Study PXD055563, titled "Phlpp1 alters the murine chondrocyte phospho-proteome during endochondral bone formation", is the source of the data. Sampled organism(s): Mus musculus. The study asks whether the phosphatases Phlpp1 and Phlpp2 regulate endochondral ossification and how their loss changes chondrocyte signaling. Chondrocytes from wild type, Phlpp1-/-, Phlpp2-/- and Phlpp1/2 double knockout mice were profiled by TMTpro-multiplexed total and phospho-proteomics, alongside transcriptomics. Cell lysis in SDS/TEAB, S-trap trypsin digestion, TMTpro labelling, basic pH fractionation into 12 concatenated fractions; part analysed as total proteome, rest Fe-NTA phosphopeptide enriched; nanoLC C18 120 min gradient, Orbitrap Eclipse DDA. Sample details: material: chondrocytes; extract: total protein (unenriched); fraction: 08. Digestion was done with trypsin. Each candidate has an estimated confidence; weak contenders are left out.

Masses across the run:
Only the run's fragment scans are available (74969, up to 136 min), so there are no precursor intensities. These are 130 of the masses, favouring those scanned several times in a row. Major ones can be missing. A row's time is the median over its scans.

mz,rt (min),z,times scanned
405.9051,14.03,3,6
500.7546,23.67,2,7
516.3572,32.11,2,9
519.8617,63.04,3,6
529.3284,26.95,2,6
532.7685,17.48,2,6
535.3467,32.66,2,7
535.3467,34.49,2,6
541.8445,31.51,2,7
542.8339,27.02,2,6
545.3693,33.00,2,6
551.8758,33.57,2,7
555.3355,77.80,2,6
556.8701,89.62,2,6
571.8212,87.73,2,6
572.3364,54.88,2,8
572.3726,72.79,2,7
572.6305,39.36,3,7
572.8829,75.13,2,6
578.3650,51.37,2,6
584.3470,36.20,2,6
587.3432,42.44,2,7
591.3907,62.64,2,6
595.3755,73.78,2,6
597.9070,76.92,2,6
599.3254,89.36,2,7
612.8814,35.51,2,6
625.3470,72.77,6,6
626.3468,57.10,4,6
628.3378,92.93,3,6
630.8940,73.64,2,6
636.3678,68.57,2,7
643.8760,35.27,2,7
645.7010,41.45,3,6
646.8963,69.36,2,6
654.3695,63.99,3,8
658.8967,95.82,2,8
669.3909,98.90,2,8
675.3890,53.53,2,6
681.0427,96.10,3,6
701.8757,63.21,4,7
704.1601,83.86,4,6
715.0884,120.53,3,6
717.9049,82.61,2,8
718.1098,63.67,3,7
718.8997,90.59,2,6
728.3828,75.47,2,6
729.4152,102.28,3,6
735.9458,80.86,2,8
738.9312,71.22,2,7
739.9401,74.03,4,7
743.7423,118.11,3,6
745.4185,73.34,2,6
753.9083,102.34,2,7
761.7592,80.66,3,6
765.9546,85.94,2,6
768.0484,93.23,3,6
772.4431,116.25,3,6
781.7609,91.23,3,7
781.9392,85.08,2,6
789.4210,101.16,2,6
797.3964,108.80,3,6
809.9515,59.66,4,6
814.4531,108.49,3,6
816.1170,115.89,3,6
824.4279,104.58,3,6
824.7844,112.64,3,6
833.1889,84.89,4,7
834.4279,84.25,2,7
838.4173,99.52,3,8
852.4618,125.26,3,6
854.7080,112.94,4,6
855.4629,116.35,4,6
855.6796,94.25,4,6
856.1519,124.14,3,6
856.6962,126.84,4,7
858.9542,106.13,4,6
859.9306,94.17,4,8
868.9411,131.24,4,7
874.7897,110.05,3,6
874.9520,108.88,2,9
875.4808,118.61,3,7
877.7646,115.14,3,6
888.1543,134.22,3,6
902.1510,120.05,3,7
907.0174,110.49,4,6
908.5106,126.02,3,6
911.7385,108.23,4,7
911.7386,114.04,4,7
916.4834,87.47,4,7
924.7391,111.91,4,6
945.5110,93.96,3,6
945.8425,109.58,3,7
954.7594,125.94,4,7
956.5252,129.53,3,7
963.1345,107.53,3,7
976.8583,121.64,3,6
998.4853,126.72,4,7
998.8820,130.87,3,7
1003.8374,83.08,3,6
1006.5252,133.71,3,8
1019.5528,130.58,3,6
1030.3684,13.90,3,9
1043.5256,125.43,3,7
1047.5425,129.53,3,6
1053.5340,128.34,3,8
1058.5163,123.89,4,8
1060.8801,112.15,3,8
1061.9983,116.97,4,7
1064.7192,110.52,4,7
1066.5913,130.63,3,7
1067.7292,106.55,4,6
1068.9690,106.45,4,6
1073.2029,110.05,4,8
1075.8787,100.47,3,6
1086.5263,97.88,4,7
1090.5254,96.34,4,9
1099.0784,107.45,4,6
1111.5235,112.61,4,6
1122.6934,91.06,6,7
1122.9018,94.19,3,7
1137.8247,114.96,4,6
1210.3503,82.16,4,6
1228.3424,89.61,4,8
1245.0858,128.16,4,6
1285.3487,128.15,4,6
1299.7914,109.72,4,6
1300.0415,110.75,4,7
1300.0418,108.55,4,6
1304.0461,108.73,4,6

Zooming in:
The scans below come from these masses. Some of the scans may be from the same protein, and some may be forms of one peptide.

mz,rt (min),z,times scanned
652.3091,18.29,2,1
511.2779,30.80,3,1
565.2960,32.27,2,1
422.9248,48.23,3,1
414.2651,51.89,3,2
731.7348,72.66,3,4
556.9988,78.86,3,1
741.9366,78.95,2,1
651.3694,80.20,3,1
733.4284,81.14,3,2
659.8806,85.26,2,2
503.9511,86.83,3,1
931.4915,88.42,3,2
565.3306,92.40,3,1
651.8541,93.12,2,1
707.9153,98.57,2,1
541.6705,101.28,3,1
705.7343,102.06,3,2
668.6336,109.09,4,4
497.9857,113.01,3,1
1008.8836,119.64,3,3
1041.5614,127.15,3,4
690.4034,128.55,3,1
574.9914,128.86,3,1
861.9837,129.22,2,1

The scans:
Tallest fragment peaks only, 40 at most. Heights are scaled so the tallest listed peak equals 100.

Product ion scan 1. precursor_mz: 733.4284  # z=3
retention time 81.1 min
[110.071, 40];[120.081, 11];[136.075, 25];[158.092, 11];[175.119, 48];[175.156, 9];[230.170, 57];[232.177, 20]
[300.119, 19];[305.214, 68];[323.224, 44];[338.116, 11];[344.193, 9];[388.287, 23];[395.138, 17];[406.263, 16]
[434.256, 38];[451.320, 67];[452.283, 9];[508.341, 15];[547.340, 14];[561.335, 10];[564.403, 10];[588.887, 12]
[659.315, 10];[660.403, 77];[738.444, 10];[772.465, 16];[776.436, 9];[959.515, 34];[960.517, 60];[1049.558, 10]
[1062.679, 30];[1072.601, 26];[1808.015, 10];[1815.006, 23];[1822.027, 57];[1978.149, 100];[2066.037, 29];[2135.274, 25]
Possible identities:
1. [+304.2071]-ELM[+15.9949]K[+304.2071]LPSDVVTSVR	confident
Annotated peaks: y1 175.119; y5 561.335; y6 660.403; y9 959.515; y10 1072.601; b1 434.256; b2 547.340; y1-NH3 158.092; y3-NH3 344.193; b4-CH4SO 1062.679; a1 406.263; internal PSD 300.119; tag ion 305.214

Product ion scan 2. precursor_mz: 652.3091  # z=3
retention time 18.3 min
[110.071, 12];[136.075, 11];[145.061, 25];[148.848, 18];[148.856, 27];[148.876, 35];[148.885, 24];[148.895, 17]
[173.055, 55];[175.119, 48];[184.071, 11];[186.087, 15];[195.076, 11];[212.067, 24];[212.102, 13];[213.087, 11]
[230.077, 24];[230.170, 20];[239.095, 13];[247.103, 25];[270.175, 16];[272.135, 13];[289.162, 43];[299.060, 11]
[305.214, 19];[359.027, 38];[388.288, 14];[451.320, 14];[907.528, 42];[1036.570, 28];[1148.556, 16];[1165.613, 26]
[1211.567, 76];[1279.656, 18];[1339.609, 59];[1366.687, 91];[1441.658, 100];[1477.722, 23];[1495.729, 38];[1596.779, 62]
Possible identities: none found

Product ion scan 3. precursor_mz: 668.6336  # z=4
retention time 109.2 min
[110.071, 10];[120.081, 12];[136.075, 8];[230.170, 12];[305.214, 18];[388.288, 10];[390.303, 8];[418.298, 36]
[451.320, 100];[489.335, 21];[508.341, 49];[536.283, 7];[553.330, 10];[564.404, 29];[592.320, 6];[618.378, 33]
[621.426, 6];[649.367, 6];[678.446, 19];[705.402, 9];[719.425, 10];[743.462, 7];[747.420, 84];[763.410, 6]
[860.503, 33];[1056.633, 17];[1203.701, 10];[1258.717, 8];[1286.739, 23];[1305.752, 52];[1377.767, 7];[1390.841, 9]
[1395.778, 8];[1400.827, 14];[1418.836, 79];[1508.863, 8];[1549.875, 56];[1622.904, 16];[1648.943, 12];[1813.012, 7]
Possible identities:
1. [+304.2071]-LAEELPSLTHLNLSGNNLK[+304.2071]	probable
Annotated peaks: y1 451.320; y2 564.404; y3 678.446; b1 418.298; b2 489.335; b3 618.378; b4 747.420; b5 860.503; b9 1258.717; b10 1395.778; b11 1508.863; b12 1622.904; b10-H2O 1377.767; a1 390.303; a4 719.425; internal PSLTH 536.283; internal PSLTHL 649.367; imm. H 110.071; tag ion 305.214

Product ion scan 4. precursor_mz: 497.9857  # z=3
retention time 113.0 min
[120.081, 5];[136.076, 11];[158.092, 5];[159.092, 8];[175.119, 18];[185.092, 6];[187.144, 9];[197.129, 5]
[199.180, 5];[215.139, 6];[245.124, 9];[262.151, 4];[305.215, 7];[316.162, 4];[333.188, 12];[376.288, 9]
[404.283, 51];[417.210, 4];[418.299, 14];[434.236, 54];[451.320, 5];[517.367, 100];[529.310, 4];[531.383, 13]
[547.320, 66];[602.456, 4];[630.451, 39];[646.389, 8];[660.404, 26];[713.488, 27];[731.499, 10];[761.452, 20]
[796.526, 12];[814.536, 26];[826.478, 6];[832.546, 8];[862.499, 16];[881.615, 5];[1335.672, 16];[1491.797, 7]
Possible identities:
1. [+304.2071]-VLITTLITASR	confident
Annotated peaks: y1 175.119; y2 262.151; y3 333.188; y4 434.236; y5 547.320; y6 660.404; y7 761.452; y8 862.499; b1 404.283; b2 517.367; b3 630.451; b4 731.499; b5 832.546; y1-NH3 158.092; y2-NH3 245.124; y3-NH3 316.162; y4-NH3 417.210; y5-H2O 529.310; b4-H2O 713.488; b5-H2O 814.536; a1 376.288; a3 602.456; internal IT-CO 187.144; internal IT-H2O 197.129; internal IT 215.139; tag ion 305.215

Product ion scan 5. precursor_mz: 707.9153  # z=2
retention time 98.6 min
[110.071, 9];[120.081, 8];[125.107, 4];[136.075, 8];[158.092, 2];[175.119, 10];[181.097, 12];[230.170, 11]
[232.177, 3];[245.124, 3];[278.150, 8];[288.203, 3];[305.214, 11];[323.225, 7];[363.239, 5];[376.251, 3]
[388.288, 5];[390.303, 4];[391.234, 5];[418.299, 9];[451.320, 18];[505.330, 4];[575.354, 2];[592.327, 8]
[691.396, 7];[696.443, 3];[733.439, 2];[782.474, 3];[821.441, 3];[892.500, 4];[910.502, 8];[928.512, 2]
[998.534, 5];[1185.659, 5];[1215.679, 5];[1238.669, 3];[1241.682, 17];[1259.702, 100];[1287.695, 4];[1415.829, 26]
Possible identities:
1. [+304.2071]-LSFSTSLLSR	probable
Annotated peaks: y1 175.119; y5 575.354; y8 910.502; b1 418.299; b2 505.330; y1-NH3 158.092; y2-NH3 245.124; a1 390.303; imm. F 120.081; tag ion 305.214

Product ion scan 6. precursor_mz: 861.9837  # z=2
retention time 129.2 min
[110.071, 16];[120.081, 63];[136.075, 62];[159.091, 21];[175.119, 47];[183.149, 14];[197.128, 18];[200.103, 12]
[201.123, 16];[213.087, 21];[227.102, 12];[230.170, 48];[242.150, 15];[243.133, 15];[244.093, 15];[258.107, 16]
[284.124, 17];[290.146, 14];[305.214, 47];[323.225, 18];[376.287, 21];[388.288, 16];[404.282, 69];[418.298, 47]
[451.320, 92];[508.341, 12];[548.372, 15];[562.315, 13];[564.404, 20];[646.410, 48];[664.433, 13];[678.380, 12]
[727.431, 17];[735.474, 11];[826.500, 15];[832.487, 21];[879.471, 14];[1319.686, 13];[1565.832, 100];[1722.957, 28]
Possible identities:
1. [+304.2071]-VFLALVEEVEDR	probable
Annotated peaks: y1 175.119; y2 290.146; y11 1319.686; b1 404.282; b3 664.433; b4 735.474; a1 376.287; precursor 1722.957; imm. F 120.081; tag ion 305.214

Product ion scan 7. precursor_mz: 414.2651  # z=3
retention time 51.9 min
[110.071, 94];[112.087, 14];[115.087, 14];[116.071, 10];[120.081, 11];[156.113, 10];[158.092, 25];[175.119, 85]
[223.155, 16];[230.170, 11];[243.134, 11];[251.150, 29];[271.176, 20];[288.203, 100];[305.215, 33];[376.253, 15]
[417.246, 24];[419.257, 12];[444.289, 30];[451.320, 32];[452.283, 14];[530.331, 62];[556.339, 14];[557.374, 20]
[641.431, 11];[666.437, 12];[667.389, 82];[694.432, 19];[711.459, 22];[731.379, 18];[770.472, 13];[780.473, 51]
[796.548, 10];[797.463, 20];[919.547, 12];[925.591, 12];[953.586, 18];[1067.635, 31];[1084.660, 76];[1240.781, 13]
Possible identities:
1. [+304.2071]-RIHLELR	confident
Annotated peaks: y1 175.119; y2 288.203; y3 417.246; y4 530.331; y5 667.389; y6 780.473; b3 711.459; b5 953.586; y1-NH3 158.092; y2-NH3 271.176; b2-NH3 557.374; b3-NH3 694.432; a5 925.591; precursor 1240.781; internal IH-CO 223.155; internal LE 243.134; internal IH 251.150; imm. H 110.071; imm. R-NH3 112.087; tag ion 305.215

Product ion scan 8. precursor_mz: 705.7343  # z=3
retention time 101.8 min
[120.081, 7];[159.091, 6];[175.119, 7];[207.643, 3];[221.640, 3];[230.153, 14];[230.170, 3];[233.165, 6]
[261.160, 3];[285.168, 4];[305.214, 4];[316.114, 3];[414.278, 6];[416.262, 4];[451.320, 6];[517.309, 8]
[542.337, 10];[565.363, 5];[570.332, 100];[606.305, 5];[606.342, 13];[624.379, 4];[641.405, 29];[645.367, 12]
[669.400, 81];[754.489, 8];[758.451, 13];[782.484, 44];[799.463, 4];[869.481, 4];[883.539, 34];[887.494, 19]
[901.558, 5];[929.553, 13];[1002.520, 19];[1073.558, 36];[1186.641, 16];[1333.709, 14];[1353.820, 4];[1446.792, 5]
Possible identities:
1. [+304.2071]-HQVLFIADEIQTGLAR	confident
Annotated peaks: y1 175.119; y4 416.262; y5 517.309; y6 645.367; y7 758.451; y8 887.494; y9 1002.520; y10 1073.558; y11 1186.641; y12 1333.709; y13 1446.792; b1(2+) 221.640; b2 570.332; b3 669.400; b4 782.484; b5 929.553; y8-H2O 869.481; b8-NH3(2+) 606.342; a1 414.278; a2 542.337; a3 641.405; a4 754.489; a5 901.558; internal LF-CO 233.165; internal LF 261.160; internal ADE 316.114; imm. F 120.081; tag ion 305.214

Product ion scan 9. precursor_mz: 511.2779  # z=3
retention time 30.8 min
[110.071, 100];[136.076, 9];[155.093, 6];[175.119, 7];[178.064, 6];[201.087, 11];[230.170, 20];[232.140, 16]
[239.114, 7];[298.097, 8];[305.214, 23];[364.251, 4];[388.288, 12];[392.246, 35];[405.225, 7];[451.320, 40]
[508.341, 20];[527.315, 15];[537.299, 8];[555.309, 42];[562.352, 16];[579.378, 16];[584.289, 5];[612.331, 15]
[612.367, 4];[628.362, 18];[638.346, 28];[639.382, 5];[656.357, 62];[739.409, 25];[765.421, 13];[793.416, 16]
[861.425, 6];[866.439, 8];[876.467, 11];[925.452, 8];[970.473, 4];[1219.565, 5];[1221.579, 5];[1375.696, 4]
Possible identities:
1. [+304.2071]-SYTHC[+57.0215]QK[+304.2071]	confident
Annotated peaks: y1 451.320; y2 579.378; y3 739.409; y4 876.467; b1 392.246; b2 555.309; b3 656.357; b4 793.416; y2-NH3 562.352; b2-H2O 537.299; b3-H2O 638.346; a1 364.251; a2 527.315; a3 628.362; a4 765.421; internal TH 239.114; internal HC[+57.0215] 298.097; imm. H 110.071; imm. Y 136.076; tag ion 305.214

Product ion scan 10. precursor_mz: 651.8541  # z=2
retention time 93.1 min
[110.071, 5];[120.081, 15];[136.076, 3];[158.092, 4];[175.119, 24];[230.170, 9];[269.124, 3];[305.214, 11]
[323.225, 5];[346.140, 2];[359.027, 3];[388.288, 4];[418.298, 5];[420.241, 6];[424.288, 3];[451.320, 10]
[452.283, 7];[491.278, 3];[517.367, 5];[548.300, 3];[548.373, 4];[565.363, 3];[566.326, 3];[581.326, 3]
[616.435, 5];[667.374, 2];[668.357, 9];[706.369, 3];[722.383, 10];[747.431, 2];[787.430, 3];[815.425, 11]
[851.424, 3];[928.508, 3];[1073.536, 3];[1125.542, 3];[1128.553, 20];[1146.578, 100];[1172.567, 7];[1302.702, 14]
Possible identities:
1. [+304.2071]-FESFLAER	confident
Annotated peaks: y1 175.119; y6 722.383; y7 851.424; b1 452.283; b2 581.326; b3 668.357; b4 815.425; b5 928.508; y1-NH3 158.092; a1 424.288; a4 787.430; precursor 1302.702; imm. F 120.081; tag ion 305.214

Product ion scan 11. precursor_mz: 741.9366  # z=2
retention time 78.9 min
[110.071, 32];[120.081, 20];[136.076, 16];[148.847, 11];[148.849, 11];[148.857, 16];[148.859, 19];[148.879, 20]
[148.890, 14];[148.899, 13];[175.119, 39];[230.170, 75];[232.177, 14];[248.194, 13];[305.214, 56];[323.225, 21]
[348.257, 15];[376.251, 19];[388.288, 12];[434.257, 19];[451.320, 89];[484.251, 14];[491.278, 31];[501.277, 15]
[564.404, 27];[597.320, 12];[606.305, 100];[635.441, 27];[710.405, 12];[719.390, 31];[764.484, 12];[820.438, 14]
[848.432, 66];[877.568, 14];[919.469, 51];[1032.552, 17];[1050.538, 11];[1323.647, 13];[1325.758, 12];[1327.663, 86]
Possible identities:
1. [+304.2071]-DDALEAIK[+304.2071]	probable
Annotated peaks: y1 451.320; y2 564.404; y3 635.441; y4 764.484; y5 877.568; b3 606.305; b4 719.390; b5 848.432; b6 919.469; b7 1032.552; a5 820.438; tag ion 305.214

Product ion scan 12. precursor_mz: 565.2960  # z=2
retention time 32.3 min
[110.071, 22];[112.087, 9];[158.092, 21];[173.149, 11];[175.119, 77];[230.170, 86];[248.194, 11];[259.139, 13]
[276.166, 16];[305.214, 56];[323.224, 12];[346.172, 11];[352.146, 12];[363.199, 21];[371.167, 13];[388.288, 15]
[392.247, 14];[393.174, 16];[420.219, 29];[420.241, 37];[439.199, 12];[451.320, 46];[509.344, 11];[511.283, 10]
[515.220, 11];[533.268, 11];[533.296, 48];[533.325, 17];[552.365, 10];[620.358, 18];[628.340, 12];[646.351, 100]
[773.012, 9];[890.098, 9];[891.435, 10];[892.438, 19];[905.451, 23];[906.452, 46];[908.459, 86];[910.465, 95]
Possible identities:
1. [+304.2071]-DLSM[+15.9949]STR	confident
Annotated peaks: y1 175.119; y2 276.166; y3 363.199; b1 420.241; b2 533.325; b3 620.358; y1-NH3 158.092; y2-NH3 259.139; y3-NH3 346.172; y5-CH4SO 533.268; y6-CH4SO 646.351; a1 392.247; precursor-CH4SO(2+) 533.296; imm. R-NH3 112.087; tag ion 305.214

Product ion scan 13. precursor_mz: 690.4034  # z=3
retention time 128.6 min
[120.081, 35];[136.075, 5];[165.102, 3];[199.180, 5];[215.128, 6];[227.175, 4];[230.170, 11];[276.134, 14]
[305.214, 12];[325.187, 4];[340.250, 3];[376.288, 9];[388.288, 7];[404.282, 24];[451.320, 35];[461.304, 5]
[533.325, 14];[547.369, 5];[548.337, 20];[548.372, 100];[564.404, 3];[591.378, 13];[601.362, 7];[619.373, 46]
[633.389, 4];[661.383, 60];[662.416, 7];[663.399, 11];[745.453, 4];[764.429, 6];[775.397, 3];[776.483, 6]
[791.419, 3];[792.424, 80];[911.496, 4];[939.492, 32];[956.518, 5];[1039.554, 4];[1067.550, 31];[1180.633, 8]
Possible identities:
1. [+304.2071]-VEQMFQILLDPK[+304.2071]	confident
Annotated peaks: y1 451.320; y2 548.372; y3 663.399; y4 776.483; b1 404.282; b2 533.325; b3 661.383; b4 792.424; b5 939.492; b6 1067.550; b7 1180.633; b4-NH3 775.397; a1 376.288; a3 633.389; a4 764.429; a5 911.496; a6 1039.554; internal IL-CO 199.180; internal IL 227.175; internal FQ 276.134; imm. F 120.081; tag ion 305.214

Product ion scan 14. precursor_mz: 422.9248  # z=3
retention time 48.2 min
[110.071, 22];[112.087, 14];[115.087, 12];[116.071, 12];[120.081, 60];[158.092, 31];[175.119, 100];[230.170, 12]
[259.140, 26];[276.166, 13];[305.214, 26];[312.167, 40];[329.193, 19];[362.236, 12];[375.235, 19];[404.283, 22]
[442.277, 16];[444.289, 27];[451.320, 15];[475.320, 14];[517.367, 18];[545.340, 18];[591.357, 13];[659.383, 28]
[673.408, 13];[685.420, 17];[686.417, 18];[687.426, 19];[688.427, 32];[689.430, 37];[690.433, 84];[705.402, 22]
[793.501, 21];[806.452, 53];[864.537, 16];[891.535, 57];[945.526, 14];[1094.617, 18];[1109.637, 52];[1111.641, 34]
Possible identities:
1. [+304.2071]-RFNVAVTR	confident
Annotated peaks: y1 175.119; y2 276.166; y3 375.235; y5 545.340; y6 659.383; y7 806.452; y1-NH3 158.092; y2-NH3 259.140; b2-NH3 591.357; b3-NH3 705.402; imm. R-NH3 112.087; imm. F 120.081; tag ion 305.214

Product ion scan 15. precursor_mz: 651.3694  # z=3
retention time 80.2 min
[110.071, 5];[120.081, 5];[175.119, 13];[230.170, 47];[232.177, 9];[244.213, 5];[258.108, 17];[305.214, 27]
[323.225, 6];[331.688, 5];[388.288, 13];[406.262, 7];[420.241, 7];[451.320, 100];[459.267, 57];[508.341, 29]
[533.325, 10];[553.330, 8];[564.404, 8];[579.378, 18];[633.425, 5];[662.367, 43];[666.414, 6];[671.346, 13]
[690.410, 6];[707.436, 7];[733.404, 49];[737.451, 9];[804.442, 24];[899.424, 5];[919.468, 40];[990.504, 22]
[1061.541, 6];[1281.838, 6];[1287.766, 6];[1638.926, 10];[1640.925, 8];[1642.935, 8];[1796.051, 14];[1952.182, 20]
Possible identities:
1. [+304.2071]-DLEAADAAALQAGK[+304.2071]	confident
Annotated peaks: y1 451.320; y2 508.341; y3 579.378; y4 707.436; b1 420.241; b2 533.325; b3 662.367; b4 733.404; b5 804.442; b6 919.468; b7 990.504; b8 1061.541; y4-NH3 690.410; internal AAD 258.108; tag ion 305.214

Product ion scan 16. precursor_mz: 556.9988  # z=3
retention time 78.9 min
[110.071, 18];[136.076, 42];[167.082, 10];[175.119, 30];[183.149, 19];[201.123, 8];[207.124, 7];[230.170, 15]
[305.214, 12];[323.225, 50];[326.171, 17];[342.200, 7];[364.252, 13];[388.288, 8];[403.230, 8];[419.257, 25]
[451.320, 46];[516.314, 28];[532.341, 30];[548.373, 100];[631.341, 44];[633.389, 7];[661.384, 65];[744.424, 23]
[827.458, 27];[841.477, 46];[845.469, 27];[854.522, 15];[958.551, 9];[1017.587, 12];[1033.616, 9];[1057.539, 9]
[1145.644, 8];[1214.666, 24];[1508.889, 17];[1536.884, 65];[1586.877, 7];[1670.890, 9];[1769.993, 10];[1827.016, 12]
Possible identities:
1. [+304.2071]-NIEPSLYPK[+304.2071]	confident
Annotated peaks: y1 451.320; y2 548.373; b1 419.257; b2 532.341; b3 661.384; b5 845.469; b6 958.551; b5-H2O 827.458; a3 633.389; internal SL 201.123; imm. Y 136.076; tag ion 305.214

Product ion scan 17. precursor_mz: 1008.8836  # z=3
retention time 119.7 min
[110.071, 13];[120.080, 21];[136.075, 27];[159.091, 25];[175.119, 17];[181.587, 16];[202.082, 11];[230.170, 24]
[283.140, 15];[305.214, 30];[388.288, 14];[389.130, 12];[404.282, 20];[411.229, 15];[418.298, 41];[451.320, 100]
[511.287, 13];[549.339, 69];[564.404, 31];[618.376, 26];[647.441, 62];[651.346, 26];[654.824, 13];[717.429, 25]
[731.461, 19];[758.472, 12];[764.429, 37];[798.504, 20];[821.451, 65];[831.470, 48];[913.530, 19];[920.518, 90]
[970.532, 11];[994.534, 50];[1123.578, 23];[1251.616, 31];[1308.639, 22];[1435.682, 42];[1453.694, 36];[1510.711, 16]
Possible identities:
1. [+304.2071]-IMPANYEENSLIWVAVDQPVK[+304.2071]	probable
Annotated peaks: y1 451.320; y3 647.441; b1 418.298; b2 549.339; b4 717.429; b5 831.470; b6 994.534; b7 1123.578; b10 1453.694; y4-NH3 758.472; b10-H2O 1435.682; internal NS 202.082; internal PAN 283.140; imm. Y 136.075; imm. W 159.091; tag ion 305.214

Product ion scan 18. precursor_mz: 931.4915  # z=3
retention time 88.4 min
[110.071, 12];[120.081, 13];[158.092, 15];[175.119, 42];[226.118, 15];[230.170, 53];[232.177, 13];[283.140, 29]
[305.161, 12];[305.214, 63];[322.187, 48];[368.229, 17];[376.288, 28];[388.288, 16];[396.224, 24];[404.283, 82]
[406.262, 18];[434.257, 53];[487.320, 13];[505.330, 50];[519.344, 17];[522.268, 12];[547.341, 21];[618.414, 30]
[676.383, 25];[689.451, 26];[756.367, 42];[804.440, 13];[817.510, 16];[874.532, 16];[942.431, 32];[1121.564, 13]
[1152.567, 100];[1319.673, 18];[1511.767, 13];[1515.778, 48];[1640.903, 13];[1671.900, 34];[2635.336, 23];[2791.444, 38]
Possible identities:
1. [+304.2071]-ELEQTTDSK[+304.2071]PLGESFAEFR	confident
Annotated peaks: y1 175.119; y2 322.187; y3(2+) 226.118; y4 522.268; y6 756.367; y8 942.431; y10 1152.567; y12 1671.900; b1 434.257; b2 547.341; b3 676.383; b4 804.440; b7 1121.564; b9 1640.903; y1-NH3 158.092; y2-NH3 305.161; a1 406.262; a2 519.344; imm. F 120.081; tag ion 305.214

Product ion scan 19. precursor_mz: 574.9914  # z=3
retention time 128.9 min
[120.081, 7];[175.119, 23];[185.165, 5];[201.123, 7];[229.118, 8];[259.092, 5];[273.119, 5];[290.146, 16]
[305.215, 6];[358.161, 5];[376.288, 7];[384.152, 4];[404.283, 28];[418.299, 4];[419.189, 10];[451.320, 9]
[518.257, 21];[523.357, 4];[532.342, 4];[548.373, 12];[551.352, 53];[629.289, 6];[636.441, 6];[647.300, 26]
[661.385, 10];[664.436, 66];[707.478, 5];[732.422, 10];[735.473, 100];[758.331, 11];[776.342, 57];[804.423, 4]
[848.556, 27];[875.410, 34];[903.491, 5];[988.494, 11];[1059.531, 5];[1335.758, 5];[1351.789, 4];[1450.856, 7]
Same neutral mass as scan 6, at another charge and at about the same time. Recurring here: that scan's b1, b3, b4, y1 and y2.
Possible identities:
1. [+304.2071]-VFLALVEEVEDR	confident
Annotated peaks: y1 175.119; y2 290.146; y3 419.189; y4 518.257; y5 647.300; y6 776.342; y7 875.410; y8 988.494; y9 1059.531; b1 404.283; b2 551.352; b3 664.436; b4 735.473; b5 848.556; y2-NH3 273.119; y5-H2O 629.289; y6-H2O 758.331; a1 376.288; a2 523.357; a3 636.441; a4 707.478; internal VE-CO 201.123; internal VE 229.118; internal EE 259.092; internal VEE 358.161; imm. F 120.081; tag ion 305.215

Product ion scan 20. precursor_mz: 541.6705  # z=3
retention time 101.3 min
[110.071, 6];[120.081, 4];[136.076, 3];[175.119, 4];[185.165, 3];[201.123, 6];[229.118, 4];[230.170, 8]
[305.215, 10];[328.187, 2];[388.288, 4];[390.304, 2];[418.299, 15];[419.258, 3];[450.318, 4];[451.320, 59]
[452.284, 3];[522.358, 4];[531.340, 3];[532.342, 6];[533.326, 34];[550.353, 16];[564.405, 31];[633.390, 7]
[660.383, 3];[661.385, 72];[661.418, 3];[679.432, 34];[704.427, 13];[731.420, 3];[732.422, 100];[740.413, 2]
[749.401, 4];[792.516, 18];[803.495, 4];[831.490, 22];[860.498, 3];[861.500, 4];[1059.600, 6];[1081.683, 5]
Possible identities:
1. [+304.2071]-LDQAVLDLK[+304.2071]	confident
Annotated peaks: y1 451.320; y2 564.405; y3 679.432; y4 792.516; b1 418.299; b2 533.326; b3 661.385; b4 732.422; b5 831.490; b7 1059.600; y3-H2O 661.418; a1 390.304; a3 633.390; a4 704.427; a5 803.495; internal LD-CO 201.123; internal LD 229.118; internal VLD 328.187; tag ion 305.215

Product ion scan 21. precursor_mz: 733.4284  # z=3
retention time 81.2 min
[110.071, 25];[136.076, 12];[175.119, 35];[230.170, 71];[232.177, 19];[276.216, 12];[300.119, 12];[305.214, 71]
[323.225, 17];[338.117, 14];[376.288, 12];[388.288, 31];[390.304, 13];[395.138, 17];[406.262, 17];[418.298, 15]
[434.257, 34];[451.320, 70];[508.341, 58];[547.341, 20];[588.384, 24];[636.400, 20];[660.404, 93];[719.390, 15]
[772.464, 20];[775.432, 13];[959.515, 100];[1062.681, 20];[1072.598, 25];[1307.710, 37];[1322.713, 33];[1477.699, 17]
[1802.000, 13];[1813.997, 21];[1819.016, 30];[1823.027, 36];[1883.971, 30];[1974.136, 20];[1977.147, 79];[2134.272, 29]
Same precursor as scan 1 and at about the same time. Recurring here: scan 1's b1, b2, y1, y6, y9 and y10.
Possible identities:
1. [+304.2071]-ELM[+15.9949]K[+304.2071]LPSDVVTSVR	confident
Annotated peaks: y1 175.119; y6 660.404; y7 775.432; y9 959.515; y10 1072.598; b1 434.257; b2 547.341; b4-CH4SO 1062.681; a1 406.262; internal PSD 300.119; tag ion 305.214

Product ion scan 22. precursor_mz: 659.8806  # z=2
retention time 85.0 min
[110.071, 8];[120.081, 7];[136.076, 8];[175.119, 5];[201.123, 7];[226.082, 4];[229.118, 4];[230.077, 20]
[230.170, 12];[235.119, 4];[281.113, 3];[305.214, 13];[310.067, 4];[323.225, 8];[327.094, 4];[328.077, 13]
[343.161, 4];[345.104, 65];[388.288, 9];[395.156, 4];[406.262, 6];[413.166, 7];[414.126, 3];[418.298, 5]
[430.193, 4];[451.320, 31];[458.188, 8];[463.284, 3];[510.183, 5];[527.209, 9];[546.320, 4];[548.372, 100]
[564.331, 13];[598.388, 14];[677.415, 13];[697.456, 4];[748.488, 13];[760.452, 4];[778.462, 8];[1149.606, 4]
Possible identities:
1. DNDLISLPK[+304.2071]	confident
Annotated peaks: y1 451.320; y2 548.372; y4 748.488; b2 230.077; b3 345.104; b4 458.188; b3-H2O 327.094; b3-NH3 328.077; a4 430.193; internal IS 201.123; internal DL 229.118; internal NDL 343.161; tag ion 305.214

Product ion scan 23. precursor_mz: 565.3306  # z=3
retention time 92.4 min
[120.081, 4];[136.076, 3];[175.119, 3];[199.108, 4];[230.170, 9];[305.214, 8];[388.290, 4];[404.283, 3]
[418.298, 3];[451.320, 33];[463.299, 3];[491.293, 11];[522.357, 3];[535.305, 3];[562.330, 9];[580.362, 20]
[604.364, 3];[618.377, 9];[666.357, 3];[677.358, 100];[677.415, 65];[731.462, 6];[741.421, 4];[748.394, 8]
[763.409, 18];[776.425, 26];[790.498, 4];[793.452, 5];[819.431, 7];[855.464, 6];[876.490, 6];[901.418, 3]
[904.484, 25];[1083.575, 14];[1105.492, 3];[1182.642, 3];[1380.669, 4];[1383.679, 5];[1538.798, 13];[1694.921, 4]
Possible identities:
1. [+304.2071]-WADVQLPEK[+304.2071]	confident
Annotated peaks: y1 451.320; y2 580.362; y3 677.415; y4 790.498; b1 491.293; b2 562.330; b3 677.358; b4 776.425; b5 904.484; a1 463.299; a5 876.490; tag ion 305.214

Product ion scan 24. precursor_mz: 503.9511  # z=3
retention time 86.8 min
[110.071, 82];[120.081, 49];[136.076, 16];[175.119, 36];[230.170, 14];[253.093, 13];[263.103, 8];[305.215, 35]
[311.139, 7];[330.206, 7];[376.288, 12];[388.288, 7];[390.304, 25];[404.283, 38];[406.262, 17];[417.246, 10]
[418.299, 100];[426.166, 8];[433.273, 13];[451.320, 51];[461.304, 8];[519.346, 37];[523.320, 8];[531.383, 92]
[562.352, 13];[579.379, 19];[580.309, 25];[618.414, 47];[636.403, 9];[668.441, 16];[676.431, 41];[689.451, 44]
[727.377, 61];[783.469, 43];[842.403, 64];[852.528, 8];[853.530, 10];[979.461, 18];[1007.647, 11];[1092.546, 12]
Possible identities:
1. [+304.2071]-ILHDFYIER	confident
Annotated peaks: y1 175.119; y3 417.246; y4 580.309; y5 727.377; y6 842.403; y7 979.461; y8 1092.546; b1 418.299; b2 531.383; b3 668.441; b4 783.469; a1 390.304; internal HD 253.093; internal DF 263.103; internal FY 311.139; internal DFY 426.166; imm. H 110.071; imm. F 120.081; imm. Y 136.076; tag ion 305.215

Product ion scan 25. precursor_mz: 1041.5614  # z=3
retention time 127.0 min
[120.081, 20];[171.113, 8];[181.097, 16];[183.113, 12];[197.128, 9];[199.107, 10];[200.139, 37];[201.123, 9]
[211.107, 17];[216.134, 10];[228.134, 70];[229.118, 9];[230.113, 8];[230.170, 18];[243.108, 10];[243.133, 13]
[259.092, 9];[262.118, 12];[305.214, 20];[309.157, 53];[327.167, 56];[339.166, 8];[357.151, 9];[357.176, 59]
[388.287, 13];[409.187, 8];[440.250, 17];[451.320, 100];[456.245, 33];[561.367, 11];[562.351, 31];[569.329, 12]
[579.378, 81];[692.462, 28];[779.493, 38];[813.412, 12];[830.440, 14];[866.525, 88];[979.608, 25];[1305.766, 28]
Possible identities:
1. NLEVLNFFNNQIEELPTQISSLQK[+304.2071]	confident
Annotated peaks: y1 451.320; y2 579.378; y3 692.462; y4 779.493; y5 866.525; y6 979.608; y9 1305.766; b2 228.134; b3 357.176; b4 456.245; b5 569.329; b7 830.440; y2-H2O 561.367; y2-NH3 562.351; b2-NH3 211.107; b3-H2O 339.166; b7-NH3 813.412; a2 200.139; internal PT-CO 171.113; internal PT-H2O 181.097; internal IS-H2O 183.113; internal PT 199.107; internal IS 201.123; internal EV 229.118; internal TQ 230.113; internal NQ 243.108; internal LE 243.133; internal EE 259.092; internal NF 262.118; internal PTQ-H2O 309.157; internal PTQ 327.167; internal NNQ 357.151; internal NFF 409.187; internal LPTQ 440.250; imm. F 120.081; tag ion 305.214

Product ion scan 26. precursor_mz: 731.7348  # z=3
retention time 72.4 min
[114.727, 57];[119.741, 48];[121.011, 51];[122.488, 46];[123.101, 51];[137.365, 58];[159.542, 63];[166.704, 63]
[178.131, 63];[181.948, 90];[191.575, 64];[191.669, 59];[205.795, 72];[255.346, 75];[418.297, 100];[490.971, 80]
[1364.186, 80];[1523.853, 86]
Possible identities: no peptide assigned

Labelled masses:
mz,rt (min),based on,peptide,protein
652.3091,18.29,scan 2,unlabelled,-
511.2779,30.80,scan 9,[+304.2071]-SYTHC[+57.0215]QK[+304.2071],Cnmd
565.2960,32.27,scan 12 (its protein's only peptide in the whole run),[+304.2071]-DLSM[+15.9949]STR,Znf330 (rests on one peptide)
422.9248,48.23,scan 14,[+304.2071]-RFNVAVTR,Mov10
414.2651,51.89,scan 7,[+304.2071]-RIHLELR,Anp32b
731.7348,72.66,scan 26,unlabelled,-
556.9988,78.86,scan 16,[+304.2071]-NIEPSLYPK[+304.2071],Rpap3
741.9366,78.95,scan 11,[+304.2071]-DDALEAIK[+304.2071],Synrg
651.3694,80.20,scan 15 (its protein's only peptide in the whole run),[+304.2071]-DLEAADAAALQAGK[+304.2071],Rdh10 (rests on one peptide)
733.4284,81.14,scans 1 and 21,[+304.2071]-ELM[+15.9949]K[+304.2071]LPSDVVTSVR,Oat
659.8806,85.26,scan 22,DNDLISLPK[+304.2071],Rsu1
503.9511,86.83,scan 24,[+304.2071]-ILHDFYIER,Rpap3
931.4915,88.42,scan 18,[+304.2071]-ELEQTTDSK[+304.2071]PLGESFAEFR,Synrg
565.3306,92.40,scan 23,[+304.2071]-WADVQLPEK[+304.2071],Mov10
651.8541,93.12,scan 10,[+304.2071]-FESFLAER,Mov10
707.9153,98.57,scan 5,[+304.2071]-LSFSTSLLSR,Mov10
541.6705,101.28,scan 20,[+304.2071]-LDQAVLDLK[+304.2071],Unc45a
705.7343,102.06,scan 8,[+304.2071]-HQVLFIADEIQTGLAR,Oat
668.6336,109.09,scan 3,[+304.2071]-LAEELPSLTHLNLSGNNLK[+304.2071],Anp32b
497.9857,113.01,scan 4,[+304.2071]-VLITTLITASR,Mov10
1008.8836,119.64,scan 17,[+304.2071]-IMPANYEENSLIWVAVDQPVK[+304.2071],Cnmd
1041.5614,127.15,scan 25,NLEVLNFFNNQIEELPTQISSLQK[+304.2071],Rsu1
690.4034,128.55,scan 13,[+304.2071]-VEQMFQILLDPK[+304.2071],Unc45a
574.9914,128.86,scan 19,[+304.2071]-VFLALVEEVEDR,Unc45a
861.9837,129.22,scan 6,[+304.2071]-VFLALVEEVEDR,Unc45a

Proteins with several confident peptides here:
- Scans 1, 8 and 21: 2 peptides of Ornithine aminotransferase, mitochondrial (Oat, P29758). These scans cover residues 256-271 and 359-372 of its 439 residues.
- Scans 3 and 7: 2 peptides of Acidic leucine-rich nuclear phosphoprotein 32 family member B (Anp32b, Q9EST5). These scans cover residues 6-12 and 83-101 of its 272 residues.
- Scans 4, 5, 10, 14 and 23: 5 peptides of Putative helicase MOV-10 (Mov10, P23249). These scans cover residues 17-24, 82-90, 428-437, 619-629 and 905-912 of its 1004 residues.
- Scans 6, 13, 19 and 20: 3 peptides of Protein unc-45 homolog A (Unc45a, Q99KD5). These scans cover residues 108-116, 153-164 and 670-681 of its 944 residues.
- Scans 9 and 17: 2 peptides of Leukocyte cell-derived chemotaxin 1 (Cnmd, Q9Z1F6). These scans cover residues 160-180 and 289-295 of its 334 residues.
- Scans 11 and 18: 2 peptides of Synergin gamma (Synrg, Q5SV85). These scans cover residues 164-171 and 540-558 of its 1306 residues.
- Scans 16 and 24: 2 peptides of RNA polymerase II-associated protein 3 (Rpap3, Q9D706). These scans cover residues 567-575 and 592-600 of its 660 residues.
- Scans 22 and 25: 2 peptides of Ras suppressor protein 1 (Rsu1, Q01730). These scans cover residues 64-87 and 166-174 of its 277 residues.